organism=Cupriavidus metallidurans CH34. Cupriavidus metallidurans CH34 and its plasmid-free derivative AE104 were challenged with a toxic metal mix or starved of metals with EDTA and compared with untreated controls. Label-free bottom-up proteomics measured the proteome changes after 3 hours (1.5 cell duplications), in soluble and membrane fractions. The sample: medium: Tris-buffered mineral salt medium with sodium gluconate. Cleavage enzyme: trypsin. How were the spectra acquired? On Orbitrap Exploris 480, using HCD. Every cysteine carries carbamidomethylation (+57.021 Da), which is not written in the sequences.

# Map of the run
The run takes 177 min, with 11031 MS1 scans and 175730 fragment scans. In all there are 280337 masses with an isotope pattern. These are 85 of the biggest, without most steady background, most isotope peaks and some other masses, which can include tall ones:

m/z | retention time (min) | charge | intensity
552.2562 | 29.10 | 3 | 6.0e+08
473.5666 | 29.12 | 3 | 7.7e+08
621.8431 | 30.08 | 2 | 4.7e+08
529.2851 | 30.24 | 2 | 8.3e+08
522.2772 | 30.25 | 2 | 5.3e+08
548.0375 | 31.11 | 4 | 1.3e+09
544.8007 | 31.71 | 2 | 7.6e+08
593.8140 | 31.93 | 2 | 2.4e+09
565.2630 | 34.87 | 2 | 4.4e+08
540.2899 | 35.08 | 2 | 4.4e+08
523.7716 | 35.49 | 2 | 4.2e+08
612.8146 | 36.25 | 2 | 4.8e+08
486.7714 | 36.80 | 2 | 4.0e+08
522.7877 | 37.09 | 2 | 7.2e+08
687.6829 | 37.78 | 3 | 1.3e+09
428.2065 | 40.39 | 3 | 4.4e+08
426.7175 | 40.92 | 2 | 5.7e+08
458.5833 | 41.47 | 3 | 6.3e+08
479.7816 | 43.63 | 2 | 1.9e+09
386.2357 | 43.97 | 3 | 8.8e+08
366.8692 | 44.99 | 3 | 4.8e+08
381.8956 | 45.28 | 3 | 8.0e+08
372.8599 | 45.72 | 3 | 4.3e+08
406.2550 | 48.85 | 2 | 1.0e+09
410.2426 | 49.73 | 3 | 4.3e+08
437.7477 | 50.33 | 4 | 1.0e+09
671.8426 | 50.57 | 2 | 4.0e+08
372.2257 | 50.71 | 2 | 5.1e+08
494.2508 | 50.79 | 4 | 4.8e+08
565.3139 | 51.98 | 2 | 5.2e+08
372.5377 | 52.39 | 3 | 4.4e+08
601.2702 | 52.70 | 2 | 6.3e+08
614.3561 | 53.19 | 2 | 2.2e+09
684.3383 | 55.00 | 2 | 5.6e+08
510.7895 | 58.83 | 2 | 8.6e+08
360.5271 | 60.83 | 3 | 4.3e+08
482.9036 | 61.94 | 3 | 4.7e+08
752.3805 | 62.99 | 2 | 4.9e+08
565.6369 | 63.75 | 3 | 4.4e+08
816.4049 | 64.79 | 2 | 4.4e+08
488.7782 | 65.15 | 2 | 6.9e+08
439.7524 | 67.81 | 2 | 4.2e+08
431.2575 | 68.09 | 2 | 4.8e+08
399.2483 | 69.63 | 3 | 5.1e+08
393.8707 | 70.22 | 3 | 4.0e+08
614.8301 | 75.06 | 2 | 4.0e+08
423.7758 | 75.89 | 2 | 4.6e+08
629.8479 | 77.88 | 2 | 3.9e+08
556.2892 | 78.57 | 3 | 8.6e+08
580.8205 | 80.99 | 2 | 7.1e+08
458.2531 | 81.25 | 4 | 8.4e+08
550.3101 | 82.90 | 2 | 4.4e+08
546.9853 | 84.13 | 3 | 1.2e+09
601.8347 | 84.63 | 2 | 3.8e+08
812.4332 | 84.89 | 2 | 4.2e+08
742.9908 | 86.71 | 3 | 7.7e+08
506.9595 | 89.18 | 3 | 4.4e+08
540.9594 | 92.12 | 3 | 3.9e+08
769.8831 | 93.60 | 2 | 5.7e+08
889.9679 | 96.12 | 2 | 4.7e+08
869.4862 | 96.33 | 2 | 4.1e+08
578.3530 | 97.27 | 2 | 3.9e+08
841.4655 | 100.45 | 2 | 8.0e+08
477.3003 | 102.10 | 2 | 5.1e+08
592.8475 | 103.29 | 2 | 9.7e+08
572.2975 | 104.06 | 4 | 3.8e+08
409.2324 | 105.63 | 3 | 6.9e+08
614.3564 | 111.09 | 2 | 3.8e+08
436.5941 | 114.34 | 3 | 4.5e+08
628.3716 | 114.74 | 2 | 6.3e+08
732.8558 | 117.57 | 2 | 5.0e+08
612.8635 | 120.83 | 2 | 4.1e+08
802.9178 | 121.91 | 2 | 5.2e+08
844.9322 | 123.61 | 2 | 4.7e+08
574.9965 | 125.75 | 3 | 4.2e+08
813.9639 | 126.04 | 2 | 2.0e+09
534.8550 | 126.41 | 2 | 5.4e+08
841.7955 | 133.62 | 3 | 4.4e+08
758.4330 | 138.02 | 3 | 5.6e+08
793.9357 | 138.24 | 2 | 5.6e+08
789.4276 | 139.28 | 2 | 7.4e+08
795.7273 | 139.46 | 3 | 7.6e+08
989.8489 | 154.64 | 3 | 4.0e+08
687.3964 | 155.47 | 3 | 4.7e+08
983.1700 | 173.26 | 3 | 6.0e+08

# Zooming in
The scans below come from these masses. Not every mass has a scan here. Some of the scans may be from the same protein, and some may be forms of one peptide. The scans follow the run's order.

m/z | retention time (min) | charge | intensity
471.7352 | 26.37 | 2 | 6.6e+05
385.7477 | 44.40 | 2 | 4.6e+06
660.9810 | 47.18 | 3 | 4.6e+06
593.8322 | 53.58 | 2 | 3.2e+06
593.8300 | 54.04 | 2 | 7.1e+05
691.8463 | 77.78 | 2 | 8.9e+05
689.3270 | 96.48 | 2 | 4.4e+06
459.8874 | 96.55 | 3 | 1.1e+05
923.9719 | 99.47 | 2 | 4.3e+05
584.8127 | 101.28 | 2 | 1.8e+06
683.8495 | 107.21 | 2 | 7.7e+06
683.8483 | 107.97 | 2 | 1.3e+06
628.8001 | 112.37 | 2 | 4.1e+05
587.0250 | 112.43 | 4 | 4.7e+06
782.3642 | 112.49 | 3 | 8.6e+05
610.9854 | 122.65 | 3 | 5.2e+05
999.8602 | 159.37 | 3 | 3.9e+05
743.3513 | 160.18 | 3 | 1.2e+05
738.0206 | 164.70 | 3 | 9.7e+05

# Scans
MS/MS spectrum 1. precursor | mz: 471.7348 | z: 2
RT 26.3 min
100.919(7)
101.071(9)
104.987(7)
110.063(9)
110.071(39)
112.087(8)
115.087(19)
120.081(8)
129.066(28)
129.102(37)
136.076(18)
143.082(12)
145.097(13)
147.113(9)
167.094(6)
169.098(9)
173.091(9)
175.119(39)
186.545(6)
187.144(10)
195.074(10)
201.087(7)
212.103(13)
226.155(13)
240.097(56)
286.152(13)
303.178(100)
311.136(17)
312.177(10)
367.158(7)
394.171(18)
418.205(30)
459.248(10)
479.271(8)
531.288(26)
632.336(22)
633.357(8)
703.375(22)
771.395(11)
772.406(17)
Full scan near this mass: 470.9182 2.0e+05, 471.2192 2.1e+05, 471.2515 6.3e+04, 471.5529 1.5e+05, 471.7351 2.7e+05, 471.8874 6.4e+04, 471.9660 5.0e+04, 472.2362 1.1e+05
ID: (pyro)-QQATLDQR
Assignment confidence: 99%
Source protein: Class I SAM-dependent methyltransferase (Rmet_0181, Q1LS09)
Fragment ions:
  175.119 y1
  303.178 y2
  418.205 y3
  531.288 y4
  632.336 y5
  703.375 y6
  240.097 b2
  311.136 b3
  286.152 y2-NH3
  394.171 b4-H2O
  212.103 a2
  145.097 int AT-CO
  173.091 int AT
  101.071 imm. Q
  112.087 imm. R-NH3

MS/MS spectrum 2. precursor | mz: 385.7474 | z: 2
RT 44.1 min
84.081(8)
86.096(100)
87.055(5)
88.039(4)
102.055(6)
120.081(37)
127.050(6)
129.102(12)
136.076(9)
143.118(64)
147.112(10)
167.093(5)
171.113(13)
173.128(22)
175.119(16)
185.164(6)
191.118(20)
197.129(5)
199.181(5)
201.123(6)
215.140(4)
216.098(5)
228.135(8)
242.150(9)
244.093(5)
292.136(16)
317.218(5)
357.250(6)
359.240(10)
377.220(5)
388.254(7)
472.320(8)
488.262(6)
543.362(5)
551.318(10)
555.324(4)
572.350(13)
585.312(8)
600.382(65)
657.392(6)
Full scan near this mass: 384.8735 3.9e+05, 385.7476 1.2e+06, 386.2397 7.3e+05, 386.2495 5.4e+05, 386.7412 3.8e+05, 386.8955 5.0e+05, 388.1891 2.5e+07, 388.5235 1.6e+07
ID: AVGALLAR
Assignment confidence: 80%
Source protein: Class I SAM-dependent methyltransferase (Rmet_0181, Q1LS09), if the peptide is right
Fragment ions:
  175.119 y1
  359.240 y3
  472.320 y4
  543.362 y5
  600.382 y6
  171.113 b2
  228.135 b3
  143.118 a2
  242.150 int GAL
  86.096 imm. L/I

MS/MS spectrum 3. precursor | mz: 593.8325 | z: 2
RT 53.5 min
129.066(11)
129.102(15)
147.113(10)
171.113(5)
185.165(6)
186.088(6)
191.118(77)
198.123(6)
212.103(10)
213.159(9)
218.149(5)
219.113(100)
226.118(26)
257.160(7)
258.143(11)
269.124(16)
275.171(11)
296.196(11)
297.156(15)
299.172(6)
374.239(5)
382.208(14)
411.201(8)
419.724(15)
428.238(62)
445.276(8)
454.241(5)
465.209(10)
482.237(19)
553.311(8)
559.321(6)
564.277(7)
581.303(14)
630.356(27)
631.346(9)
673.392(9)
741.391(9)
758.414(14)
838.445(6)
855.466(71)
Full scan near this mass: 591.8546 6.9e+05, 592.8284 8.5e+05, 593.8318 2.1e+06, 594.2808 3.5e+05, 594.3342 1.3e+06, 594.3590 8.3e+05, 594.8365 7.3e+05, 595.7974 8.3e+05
ID: AFLPQANAVQK
Assignment confidence: 99%
Source protein: Class I SAM-dependent methyltransferase (Rmet_0181, Q1LS09)
Fragment ions:
  147.113 y1
  275.171 y2
  374.239 y3
  445.276 y4
  559.321 y5
  630.356 y6
  758.414 y7
  855.466 y8
  428.238 y8^2+
  219.113 b2
  129.102 y1-H2O
  257.160 y2-H2O
  258.143 y2-NH3
  741.391 y7-NH3
  838.445 y8-NH3
  419.724 y8-NH3^2+
  191.118 a2
  171.113 int AV
  186.088 int AN
  198.123 int PQ-CO
  226.118 int PQ
  297.156 int PQA
  299.172 int AVQ
  411.201 int PQAN
  482.237 int PQANA
  581.303 int PQANAV

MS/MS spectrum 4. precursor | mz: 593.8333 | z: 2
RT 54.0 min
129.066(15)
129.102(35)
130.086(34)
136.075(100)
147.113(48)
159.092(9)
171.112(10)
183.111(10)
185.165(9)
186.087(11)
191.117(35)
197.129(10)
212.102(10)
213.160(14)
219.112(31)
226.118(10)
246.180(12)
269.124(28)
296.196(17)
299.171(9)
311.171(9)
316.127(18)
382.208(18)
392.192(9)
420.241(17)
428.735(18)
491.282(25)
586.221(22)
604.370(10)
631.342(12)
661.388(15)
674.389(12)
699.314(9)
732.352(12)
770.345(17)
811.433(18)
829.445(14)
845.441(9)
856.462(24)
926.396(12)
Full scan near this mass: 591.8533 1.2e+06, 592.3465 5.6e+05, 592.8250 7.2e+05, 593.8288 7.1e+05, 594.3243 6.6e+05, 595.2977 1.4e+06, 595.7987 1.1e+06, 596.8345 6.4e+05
ID: AFLPQANAVQK
Assignment confidence: 60%
Source protein: Class I SAM-dependent methyltransferase (Rmet_0181, Q1LS09), if the peptide is right
Fragment ions:
  147.113 y1
  219.112 b2
  129.102 y1-H2O
  130.086 y1-NH3
  191.117 a2

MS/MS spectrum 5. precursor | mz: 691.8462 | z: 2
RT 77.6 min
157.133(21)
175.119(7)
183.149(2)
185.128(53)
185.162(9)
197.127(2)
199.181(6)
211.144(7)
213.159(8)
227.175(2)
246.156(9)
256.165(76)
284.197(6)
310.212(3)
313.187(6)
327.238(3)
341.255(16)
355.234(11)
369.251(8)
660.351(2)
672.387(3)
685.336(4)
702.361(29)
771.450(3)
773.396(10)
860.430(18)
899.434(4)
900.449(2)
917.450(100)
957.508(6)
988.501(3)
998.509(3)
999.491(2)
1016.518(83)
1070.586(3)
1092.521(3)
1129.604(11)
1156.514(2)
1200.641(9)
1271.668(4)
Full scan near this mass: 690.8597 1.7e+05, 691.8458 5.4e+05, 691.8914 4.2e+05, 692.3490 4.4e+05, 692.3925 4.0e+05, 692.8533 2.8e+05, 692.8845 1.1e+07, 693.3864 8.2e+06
ID: LLSEAEM(ox)GELFK
Assignment confidence: 60%
Source protein: Class I SAM-dependent methyltransferase (Rmet_0181, Q1LS09), if the peptide is right
Fragment ions:
  1156.514 y10
  227.175 b2
  1092.521 y10-CH4SO
  199.181 a2

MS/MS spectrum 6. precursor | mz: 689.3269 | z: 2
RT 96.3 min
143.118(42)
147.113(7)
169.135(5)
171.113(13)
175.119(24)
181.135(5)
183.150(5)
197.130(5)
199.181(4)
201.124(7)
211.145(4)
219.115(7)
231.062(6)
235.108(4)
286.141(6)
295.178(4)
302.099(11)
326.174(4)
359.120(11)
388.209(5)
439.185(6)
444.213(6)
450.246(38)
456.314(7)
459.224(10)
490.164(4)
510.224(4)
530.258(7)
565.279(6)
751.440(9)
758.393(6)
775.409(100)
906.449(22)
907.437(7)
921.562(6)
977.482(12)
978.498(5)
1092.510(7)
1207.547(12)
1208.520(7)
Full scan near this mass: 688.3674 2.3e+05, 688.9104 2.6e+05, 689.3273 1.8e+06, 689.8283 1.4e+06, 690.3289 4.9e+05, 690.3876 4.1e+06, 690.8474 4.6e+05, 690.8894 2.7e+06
ID: GIDDAMPLDGFAR
Assignment confidence: 99%
Source protein: Class I SAM-dependent methyltransferase (Rmet_0181, Q1LS09)
Fragment ions:
  175.119 y1
  450.246 y4
  565.279 y5
  775.409 y7
  388.209 y7^2+
  906.449 y8
  977.482 y9
  1092.510 y10
  1207.547 y11
  171.113 b2
  286.141 b3
  758.393 y7-NH3
  143.118 a2
  183.150 int PL-CO
  211.145 int PL
  219.115 int FA
  231.062 int DD
  302.099 int DDA
  530.258 int PLDGF

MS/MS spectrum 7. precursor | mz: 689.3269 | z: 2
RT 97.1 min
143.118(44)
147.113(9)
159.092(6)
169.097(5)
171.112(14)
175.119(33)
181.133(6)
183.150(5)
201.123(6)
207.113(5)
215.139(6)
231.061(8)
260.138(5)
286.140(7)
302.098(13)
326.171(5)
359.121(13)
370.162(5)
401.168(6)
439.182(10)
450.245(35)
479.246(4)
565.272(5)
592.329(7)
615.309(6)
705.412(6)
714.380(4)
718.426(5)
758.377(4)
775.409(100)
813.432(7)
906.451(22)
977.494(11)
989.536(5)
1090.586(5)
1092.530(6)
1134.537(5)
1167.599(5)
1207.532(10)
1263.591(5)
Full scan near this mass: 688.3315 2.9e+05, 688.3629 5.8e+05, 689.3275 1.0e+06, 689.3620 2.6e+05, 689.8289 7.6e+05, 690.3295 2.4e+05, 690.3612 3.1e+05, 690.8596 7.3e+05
Same precursor as scan 6. Recurring here: that scan's b3, y1, y4, y5, y7, y8, y9 and y11.
ID: GIDDAMPLDGFAR
Assignment confidence: 99%
Source protein: Class I SAM-dependent methyltransferase (Rmet_0181, Q1LS09)
Fragment ions:
  175.119 y1
  450.245 y4
  565.272 y5
  775.409 y7
  906.451 y8
  977.494 y9
  1207.532 y11
  171.112 b2
  286.140 b3
  401.168 b4
  758.377 y7-NH3
  143.118 a2
  231.061 int DD
  302.098 int DDA
  326.171 int PLD

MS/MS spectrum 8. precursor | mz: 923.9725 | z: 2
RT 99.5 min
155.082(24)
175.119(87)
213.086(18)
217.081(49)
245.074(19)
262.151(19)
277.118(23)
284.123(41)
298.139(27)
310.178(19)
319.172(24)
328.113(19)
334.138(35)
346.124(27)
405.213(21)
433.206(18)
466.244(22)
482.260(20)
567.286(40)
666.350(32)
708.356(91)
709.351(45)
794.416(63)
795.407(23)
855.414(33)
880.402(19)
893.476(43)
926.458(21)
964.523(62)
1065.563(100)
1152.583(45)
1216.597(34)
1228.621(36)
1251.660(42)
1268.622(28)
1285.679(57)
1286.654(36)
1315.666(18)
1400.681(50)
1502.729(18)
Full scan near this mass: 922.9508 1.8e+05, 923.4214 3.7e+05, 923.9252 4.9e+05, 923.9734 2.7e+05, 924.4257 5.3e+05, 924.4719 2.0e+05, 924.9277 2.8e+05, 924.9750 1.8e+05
ID: FEGVVVGNEVLDAM(ox)PVR
Assignment confidence: 90%
Source protein: Class I SAM-dependent methyltransferase (Rmet_0181, Q1LS09)
Fragment ions:
  175.119 y1
  1216.597 y11
  1315.666 y12
  277.118 b2
  334.138 b3
  433.206 b4
  1251.660 y12-CH4SO
  405.213 a4
Likely co-fragmented peptide: TDETDGYTAVQVTFGSR/2 at m/z 923.92, with b2 217.081, y2 262.151, y3 319.172, b3 346.124, y4 466.244, y5 567.286, y7 794.416, y8 893.476, y9 964.523, y10 1065.563, y13 1400.681

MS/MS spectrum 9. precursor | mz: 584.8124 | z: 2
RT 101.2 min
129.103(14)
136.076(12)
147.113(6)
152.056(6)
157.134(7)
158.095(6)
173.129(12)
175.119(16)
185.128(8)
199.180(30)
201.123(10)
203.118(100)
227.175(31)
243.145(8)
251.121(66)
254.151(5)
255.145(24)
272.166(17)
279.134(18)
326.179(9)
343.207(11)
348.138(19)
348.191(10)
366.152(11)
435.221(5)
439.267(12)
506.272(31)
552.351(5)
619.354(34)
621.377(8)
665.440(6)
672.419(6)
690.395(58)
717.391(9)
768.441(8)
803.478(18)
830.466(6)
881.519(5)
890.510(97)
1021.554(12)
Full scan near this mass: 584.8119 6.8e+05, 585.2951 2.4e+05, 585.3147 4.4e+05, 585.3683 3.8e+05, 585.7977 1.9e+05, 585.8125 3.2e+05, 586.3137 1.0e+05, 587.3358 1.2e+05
ID: FMSLALYAPR
Assignment confidence: 99%
Source protein: Class I SAM-dependent methyltransferase (Rmet_0181, Q1LS09)
Fragment ions:
  175.119 y1
  343.207 y3
  506.272 y4
  619.354 y5
  690.395 y6
  803.478 y7
  890.510 y8
  1021.554 y9
  366.152 b3
  158.095 y1-NH3
  255.145 y2-NH3
  326.179 y3-NH3
  348.138 b3-H2O
  251.121 a2
  157.134 int LA-CO
  173.129 int SL-CO
  185.128 int LA
  201.123 int SL
  348.191 int ALY
  136.076 imm. Y

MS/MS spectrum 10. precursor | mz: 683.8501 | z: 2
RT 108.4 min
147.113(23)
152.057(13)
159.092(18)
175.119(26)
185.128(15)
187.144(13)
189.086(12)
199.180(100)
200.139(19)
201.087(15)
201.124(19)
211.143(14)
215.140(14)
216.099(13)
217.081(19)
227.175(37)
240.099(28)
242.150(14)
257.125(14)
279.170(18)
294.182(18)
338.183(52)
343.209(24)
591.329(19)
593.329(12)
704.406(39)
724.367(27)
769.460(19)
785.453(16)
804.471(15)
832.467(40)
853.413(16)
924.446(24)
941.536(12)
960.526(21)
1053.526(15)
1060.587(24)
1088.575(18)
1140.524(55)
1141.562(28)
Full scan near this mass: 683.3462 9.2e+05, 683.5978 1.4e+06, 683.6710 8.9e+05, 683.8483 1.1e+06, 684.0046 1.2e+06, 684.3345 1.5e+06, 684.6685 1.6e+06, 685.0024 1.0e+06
ID: LLSEAEMGELFK
Assignment confidence: 99%
Source protein: Class I SAM-dependent methyltransferase (Rmet_0181, Q1LS09)
Fragment ions:
  147.113 y1
  294.182 y2
  593.329 y5
  724.367 y6
  853.413 y7
  924.446 y8
  1140.524 y10
  227.175 b2
  199.180 a2

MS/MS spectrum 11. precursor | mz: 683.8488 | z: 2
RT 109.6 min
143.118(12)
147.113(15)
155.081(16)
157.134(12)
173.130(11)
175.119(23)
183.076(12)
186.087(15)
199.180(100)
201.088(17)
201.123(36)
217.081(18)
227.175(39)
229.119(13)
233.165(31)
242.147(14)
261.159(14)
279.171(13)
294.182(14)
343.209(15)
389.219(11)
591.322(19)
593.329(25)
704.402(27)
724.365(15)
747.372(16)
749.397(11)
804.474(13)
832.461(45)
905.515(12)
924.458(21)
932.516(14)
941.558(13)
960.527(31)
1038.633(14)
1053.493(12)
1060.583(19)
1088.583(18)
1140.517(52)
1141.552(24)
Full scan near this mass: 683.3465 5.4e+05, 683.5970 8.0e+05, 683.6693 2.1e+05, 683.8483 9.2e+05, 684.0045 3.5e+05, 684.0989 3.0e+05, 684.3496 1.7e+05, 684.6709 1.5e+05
The same precursor as scan 10. Shared peaks include that scan's b2, y1, y2, y5, y6, y8 and y10.
ID: LLSEAEMGELFK
Assignment confidence: 99%
Source protein: Class I SAM-dependent methyltransferase (Rmet_0181, Q1LS09)
Fragment ions:
  147.113 y1
  294.182 y2
  593.329 y5
  724.365 y6
  924.458 y8
  1053.493 y9
  1140.517 y10
  227.175 b2
  199.180 a2

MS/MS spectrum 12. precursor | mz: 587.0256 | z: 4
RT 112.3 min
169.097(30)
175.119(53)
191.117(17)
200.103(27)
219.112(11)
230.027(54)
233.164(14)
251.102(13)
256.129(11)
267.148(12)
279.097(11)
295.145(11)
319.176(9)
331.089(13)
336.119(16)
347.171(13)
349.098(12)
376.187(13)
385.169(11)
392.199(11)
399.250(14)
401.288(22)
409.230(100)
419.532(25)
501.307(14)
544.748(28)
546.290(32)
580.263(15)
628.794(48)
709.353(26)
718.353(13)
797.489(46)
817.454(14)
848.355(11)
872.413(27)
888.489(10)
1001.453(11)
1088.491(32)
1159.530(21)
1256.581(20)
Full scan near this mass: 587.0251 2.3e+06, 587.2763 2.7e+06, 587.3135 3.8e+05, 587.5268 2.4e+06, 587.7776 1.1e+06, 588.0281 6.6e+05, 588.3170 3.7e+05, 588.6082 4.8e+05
ID: GAAFFIDYGFPASEYYHPHR
Assignment confidence: 99%
Source protein: Class I SAM-dependent methyltransferase (Rmet_0181, Q1LS09)
Fragment ions:
  175.119 y1
  409.230 y3
  546.290 y4
  709.353 y5
  872.413 y6
  1001.453 y7
  1088.491 y8
  544.748 y8^2+
  1159.530 y9
  580.263 y9^2+
  1256.581 y10
  628.794 y10^2+
  419.532 y10^3+
  200.103 b3
  347.171 b4
  319.176 a4
  169.097 int PA
  191.117 int AF-CO
  219.112 int AF
  251.102 int DY-CO
  256.129 int PAS
  267.148 int FF-CO
  279.097 int DY
  295.145 int FF
  336.119 int DYG
  376.187 int FID
  385.169 int PASE

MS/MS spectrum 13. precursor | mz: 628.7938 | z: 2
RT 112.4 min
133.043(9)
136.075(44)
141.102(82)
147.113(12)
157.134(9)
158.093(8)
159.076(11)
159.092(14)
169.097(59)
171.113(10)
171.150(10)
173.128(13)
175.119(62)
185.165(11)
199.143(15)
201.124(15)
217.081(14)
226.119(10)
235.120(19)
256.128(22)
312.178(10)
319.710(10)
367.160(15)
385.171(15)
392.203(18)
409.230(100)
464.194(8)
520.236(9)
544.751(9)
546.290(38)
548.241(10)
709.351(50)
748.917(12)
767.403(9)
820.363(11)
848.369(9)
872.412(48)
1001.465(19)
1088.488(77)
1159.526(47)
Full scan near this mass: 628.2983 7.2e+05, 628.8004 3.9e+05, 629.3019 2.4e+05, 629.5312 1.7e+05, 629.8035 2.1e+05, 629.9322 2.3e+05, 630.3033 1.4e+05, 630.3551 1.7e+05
Relative to scan 12, the neutral mass is about 1088.50 Da lighter. The peaks in common include scan 12's y3, y4, y5, y6, y7, y8, y8^2+ and y9.
ID: PASEYYHPHR
Assignment confidence: 99%
Source protein: Class I SAM-dependent methyltransferase (Rmet_0181, Q1LS09)
Fragment ions:
  175.119 y1
  312.178 y2
  409.230 y3
  546.290 y4
  709.351 y5
  872.412 y6
  1001.465 y7
  1088.488 y8
  544.751 y8^2+
  1159.526 y9
  169.097 b2
  256.128 b3
  385.171 b4
  548.241 b5
  158.093 y1-NH3
  392.203 y3-NH3
  367.160 b4-H2O
  141.102 a2
  520.236 a5
  159.076 int AS
  217.081 int SE
  235.120 int HP
  464.194 int YYH
  136.075 imm. Y

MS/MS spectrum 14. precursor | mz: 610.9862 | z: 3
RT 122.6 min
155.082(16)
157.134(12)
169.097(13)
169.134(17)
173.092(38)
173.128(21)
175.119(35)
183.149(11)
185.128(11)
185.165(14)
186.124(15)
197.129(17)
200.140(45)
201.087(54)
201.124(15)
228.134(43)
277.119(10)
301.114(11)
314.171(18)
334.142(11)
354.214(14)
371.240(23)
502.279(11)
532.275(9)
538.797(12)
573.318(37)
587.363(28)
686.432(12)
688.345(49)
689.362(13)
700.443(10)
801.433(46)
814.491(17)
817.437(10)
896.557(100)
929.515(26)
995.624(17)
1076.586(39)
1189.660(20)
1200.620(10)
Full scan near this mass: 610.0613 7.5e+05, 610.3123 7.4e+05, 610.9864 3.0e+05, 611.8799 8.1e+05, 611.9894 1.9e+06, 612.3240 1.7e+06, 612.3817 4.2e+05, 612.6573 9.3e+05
Against scan 8, this peptide measures about 15.99 Da lighter. Recurring here: scan 8's b2, b3 and y1. Moved by the same mass: scan 8's y11 to 1200.620.
ID: FEGVVVGNEVLDAMPVR
Assignment confidence: 99%
Source protein: Class I SAM-dependent methyltransferase (Rmet_0181, Q1LS09)
Fragment ions:
  175.119 y1
  371.240 y3
  186.124 y3^2+
  502.279 y4
  573.318 y5
  688.345 y6
  801.433 y7
  1200.620 y11
  277.119 b2
  334.142 b3
  532.275 b5
  354.214 y3-NH3
  301.114 int GNE

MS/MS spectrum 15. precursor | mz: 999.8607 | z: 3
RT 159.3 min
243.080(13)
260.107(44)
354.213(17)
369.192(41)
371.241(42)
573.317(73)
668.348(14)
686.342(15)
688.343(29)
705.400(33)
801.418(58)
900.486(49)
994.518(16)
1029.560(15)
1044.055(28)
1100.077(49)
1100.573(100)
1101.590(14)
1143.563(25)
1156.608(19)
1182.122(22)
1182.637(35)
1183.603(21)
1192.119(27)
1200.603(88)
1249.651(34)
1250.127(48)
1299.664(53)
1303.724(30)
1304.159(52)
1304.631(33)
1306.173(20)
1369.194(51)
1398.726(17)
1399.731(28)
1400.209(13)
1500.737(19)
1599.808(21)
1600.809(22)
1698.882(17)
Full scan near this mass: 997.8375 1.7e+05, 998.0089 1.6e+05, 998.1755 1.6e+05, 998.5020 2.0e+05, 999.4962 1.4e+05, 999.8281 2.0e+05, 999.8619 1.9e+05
Against scan 14, the neutral mass is about 1166.62 Da heavier. Recurring here: that scan's y3, y5, y6, y7 and y11. Moved by the same mass: that scan's b3 to 1500.737 (b13 here), b5 to 1698.882 (b15 here).
ID: VTWLDALPDRFEGVVVGNEVLDAMPVR
Assignment confidence: 90%
Source protein: Class I SAM-dependent methyltransferase (Rmet_0181, Q1LS09)
Fragment ions:
  371.241 y3
  573.317 y5
  688.343 y6
  801.418 y7
  900.486 y8
  1029.560 y9
  1143.563 y10
  1200.603 y11
  1299.664 y12
  1398.726 y13
  1100.077 y20^2+
  1156.608 y21^2+
  1192.119 y22^2+
  1249.651 y23^2+
  1306.173 y24^2+
  686.342 b6
  1500.737 b13
  1599.808 b14
  1698.882 b15
  354.213 y3-NH3
  1183.603 y22-NH3^2+
  369.192 b3-H2O
  668.348 b6-H2O
  1100.573 y20^2+ iso1
  1399.731 y13 iso1
  1600.809 b14 iso1

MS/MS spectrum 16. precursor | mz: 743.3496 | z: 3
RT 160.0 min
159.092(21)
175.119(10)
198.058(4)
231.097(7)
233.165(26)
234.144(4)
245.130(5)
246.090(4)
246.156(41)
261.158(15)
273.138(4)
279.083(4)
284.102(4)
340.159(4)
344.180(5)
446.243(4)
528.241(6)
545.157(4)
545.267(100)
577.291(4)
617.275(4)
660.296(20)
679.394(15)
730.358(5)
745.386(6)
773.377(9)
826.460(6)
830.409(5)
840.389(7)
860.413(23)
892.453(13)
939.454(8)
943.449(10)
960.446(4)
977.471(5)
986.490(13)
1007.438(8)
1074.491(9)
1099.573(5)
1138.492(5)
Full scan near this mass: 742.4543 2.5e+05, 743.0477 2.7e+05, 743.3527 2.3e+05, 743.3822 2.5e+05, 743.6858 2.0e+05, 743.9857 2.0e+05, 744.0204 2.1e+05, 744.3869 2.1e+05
ID: FLMNAGITELMM(ox)SLDPSDAR
Assignment confidence: 95%
Also possible: FLMNAGITELM(ox)MSLDPSDAR (prob. 5%)
Source protein: Class I SAM-dependent methyltransferase (Rmet_0181, Q1LS09)
Fragment ions (best match):
  175.119 y1
  246.156 y2
  545.267 y5
  273.138 y5^2+
  660.296 y6
  773.377 y7
  860.413 y8
  1007.438 y9
  1138.492 y10
  261.158 b2
  577.291 b5
  977.471 b9
  528.241 y5-NH3
  943.449 y9-CH4SO
  1074.491 y10-CH4SO
  617.275 b6-NH3
  730.358 b7-NH3
  830.409 b8-H2O
  960.446 b9-NH3
  233.165 a2
  231.097 int TE
  245.130 int LM
  246.090 int MN
  279.083 int MM(ox)
  344.180 int ITE

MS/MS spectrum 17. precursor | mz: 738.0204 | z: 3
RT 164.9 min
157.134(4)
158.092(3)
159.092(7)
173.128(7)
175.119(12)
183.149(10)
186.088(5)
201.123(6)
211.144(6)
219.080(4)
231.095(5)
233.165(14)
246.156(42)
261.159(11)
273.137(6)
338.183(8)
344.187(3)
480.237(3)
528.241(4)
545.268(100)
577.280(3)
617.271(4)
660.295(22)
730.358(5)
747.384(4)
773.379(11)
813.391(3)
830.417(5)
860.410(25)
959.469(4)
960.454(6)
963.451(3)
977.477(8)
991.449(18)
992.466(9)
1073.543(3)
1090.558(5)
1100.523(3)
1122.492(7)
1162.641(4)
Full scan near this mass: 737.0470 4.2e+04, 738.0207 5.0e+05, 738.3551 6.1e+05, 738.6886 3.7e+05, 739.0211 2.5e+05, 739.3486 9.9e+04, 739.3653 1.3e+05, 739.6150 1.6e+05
Against scan 16, this peptide measures about 15.99 Da lighter. Recurring here: scan 16's b9, y1, y2, y5, y5^2+, y6, y7 and y8. Shifted by that mass: that scan's y9 to 991.449, y10 to 1122.492.
ID: FLMNAGITELMMSLDPSDAR
Assignment confidence: 99%
Source protein: Class I SAM-dependent methyltransferase (Rmet_0181, Q1LS09)
Fragment ions:
  175.119 y1
  246.156 y2
  545.268 y5
  273.137 y5^2+
  660.295 y6
  773.379 y7
  860.410 y8
  991.449 y9
  1122.492 y10
  261.159 b2
  577.280 b5
  747.384 b7
  977.477 b9
  1090.558 b10
  158.092 y1-NH3
  528.241 y5-NH3
  617.271 b6-NH3
  730.358 b7-NH3
  830.417 b8-H2O
  959.469 b9-H2O
  960.454 b9-NH3
  233.165 a2
  173.128 int SL-CO
  186.088 int NA
  201.123 int SL
  219.080 int MS

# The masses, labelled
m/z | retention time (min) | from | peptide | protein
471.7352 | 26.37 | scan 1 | (pyro)-QQATLDQR | Class I SAM-dependent methyltransferase (Q1LS09)
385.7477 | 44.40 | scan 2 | AVGALLAR (uncertain) | Class I SAM-dependent methyltransferase (Q1LS09), if the peptide is right
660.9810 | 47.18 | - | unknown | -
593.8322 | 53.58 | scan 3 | AFLPQANAVQK | Class I SAM-dependent methyltransferase (Q1LS09)
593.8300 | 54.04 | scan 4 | AFLPQANAVQK (uncertain) | Class I SAM-dependent methyltransferase (Q1LS09), if the peptide is right
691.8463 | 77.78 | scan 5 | LLSEAEM(ox)GELFK (uncertain) | Class I SAM-dependent methyltransferase (Q1LS09), if the peptide is right
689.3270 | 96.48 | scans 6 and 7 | GIDDAMPLDGFAR | Class I SAM-dependent methyltransferase (Q1LS09)
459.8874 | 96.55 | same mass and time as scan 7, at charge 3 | GIDDAMPLDGFAR | Class I SAM-dependent methyltransferase (Q1LS09)
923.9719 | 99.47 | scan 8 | FEGVVVGNEVLDAM(ox)PVR | Class I SAM-dependent methyltransferase (Q1LS09)
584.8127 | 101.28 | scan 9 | FMSLALYAPR | Class I SAM-dependent methyltransferase (Q1LS09)
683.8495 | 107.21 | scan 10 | LLSEAEMGELFK | Class I SAM-dependent methyltransferase (Q1LS09)
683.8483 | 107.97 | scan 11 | LLSEAEMGELFK | Class I SAM-dependent methyltransferase (Q1LS09)
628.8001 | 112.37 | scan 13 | PASEYYHPHR | Class I SAM-dependent methyltransferase (Q1LS09)
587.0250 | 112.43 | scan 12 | GAAFFIDYGFPASEYYHPHR | Class I SAM-dependent methyltransferase (Q1LS09)
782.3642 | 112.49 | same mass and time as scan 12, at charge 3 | GAAFFIDYGFPASEYYHPHR | Class I SAM-dependent methyltransferase (Q1LS09)
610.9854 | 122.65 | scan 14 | FEGVVVGNEVLDAMPVR | Class I SAM-dependent methyltransferase (Q1LS09)
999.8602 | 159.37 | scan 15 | VTWLDALPDRFEGVVVGNEVLDAMPVR | Class I SAM-dependent methyltransferase (Q1LS09)
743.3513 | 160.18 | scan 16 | FLMNAGITELMM(ox)SLDPSDAR (site uncertain) | Class I SAM-dependent methyltransferase (Q1LS09)
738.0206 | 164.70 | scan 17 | FLMNAGITELMMSLDPSDAR | Class I SAM-dependent methyltransferase (Q1LS09)

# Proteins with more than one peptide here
- Scans 1, 3, 6, 7, 8, 9, 10, 11, 12, 13, 14, 15, 16 and 17: 10 peptides of Class I SAM-dependent methyltransferase (Rmet_0181, Q1LS09). These scans cover residues 41-50, 141-148, 156-182, 256-275, 330-372 and 379-391 of its 398 residues. Scans 2, 4 and 5 may belong here too.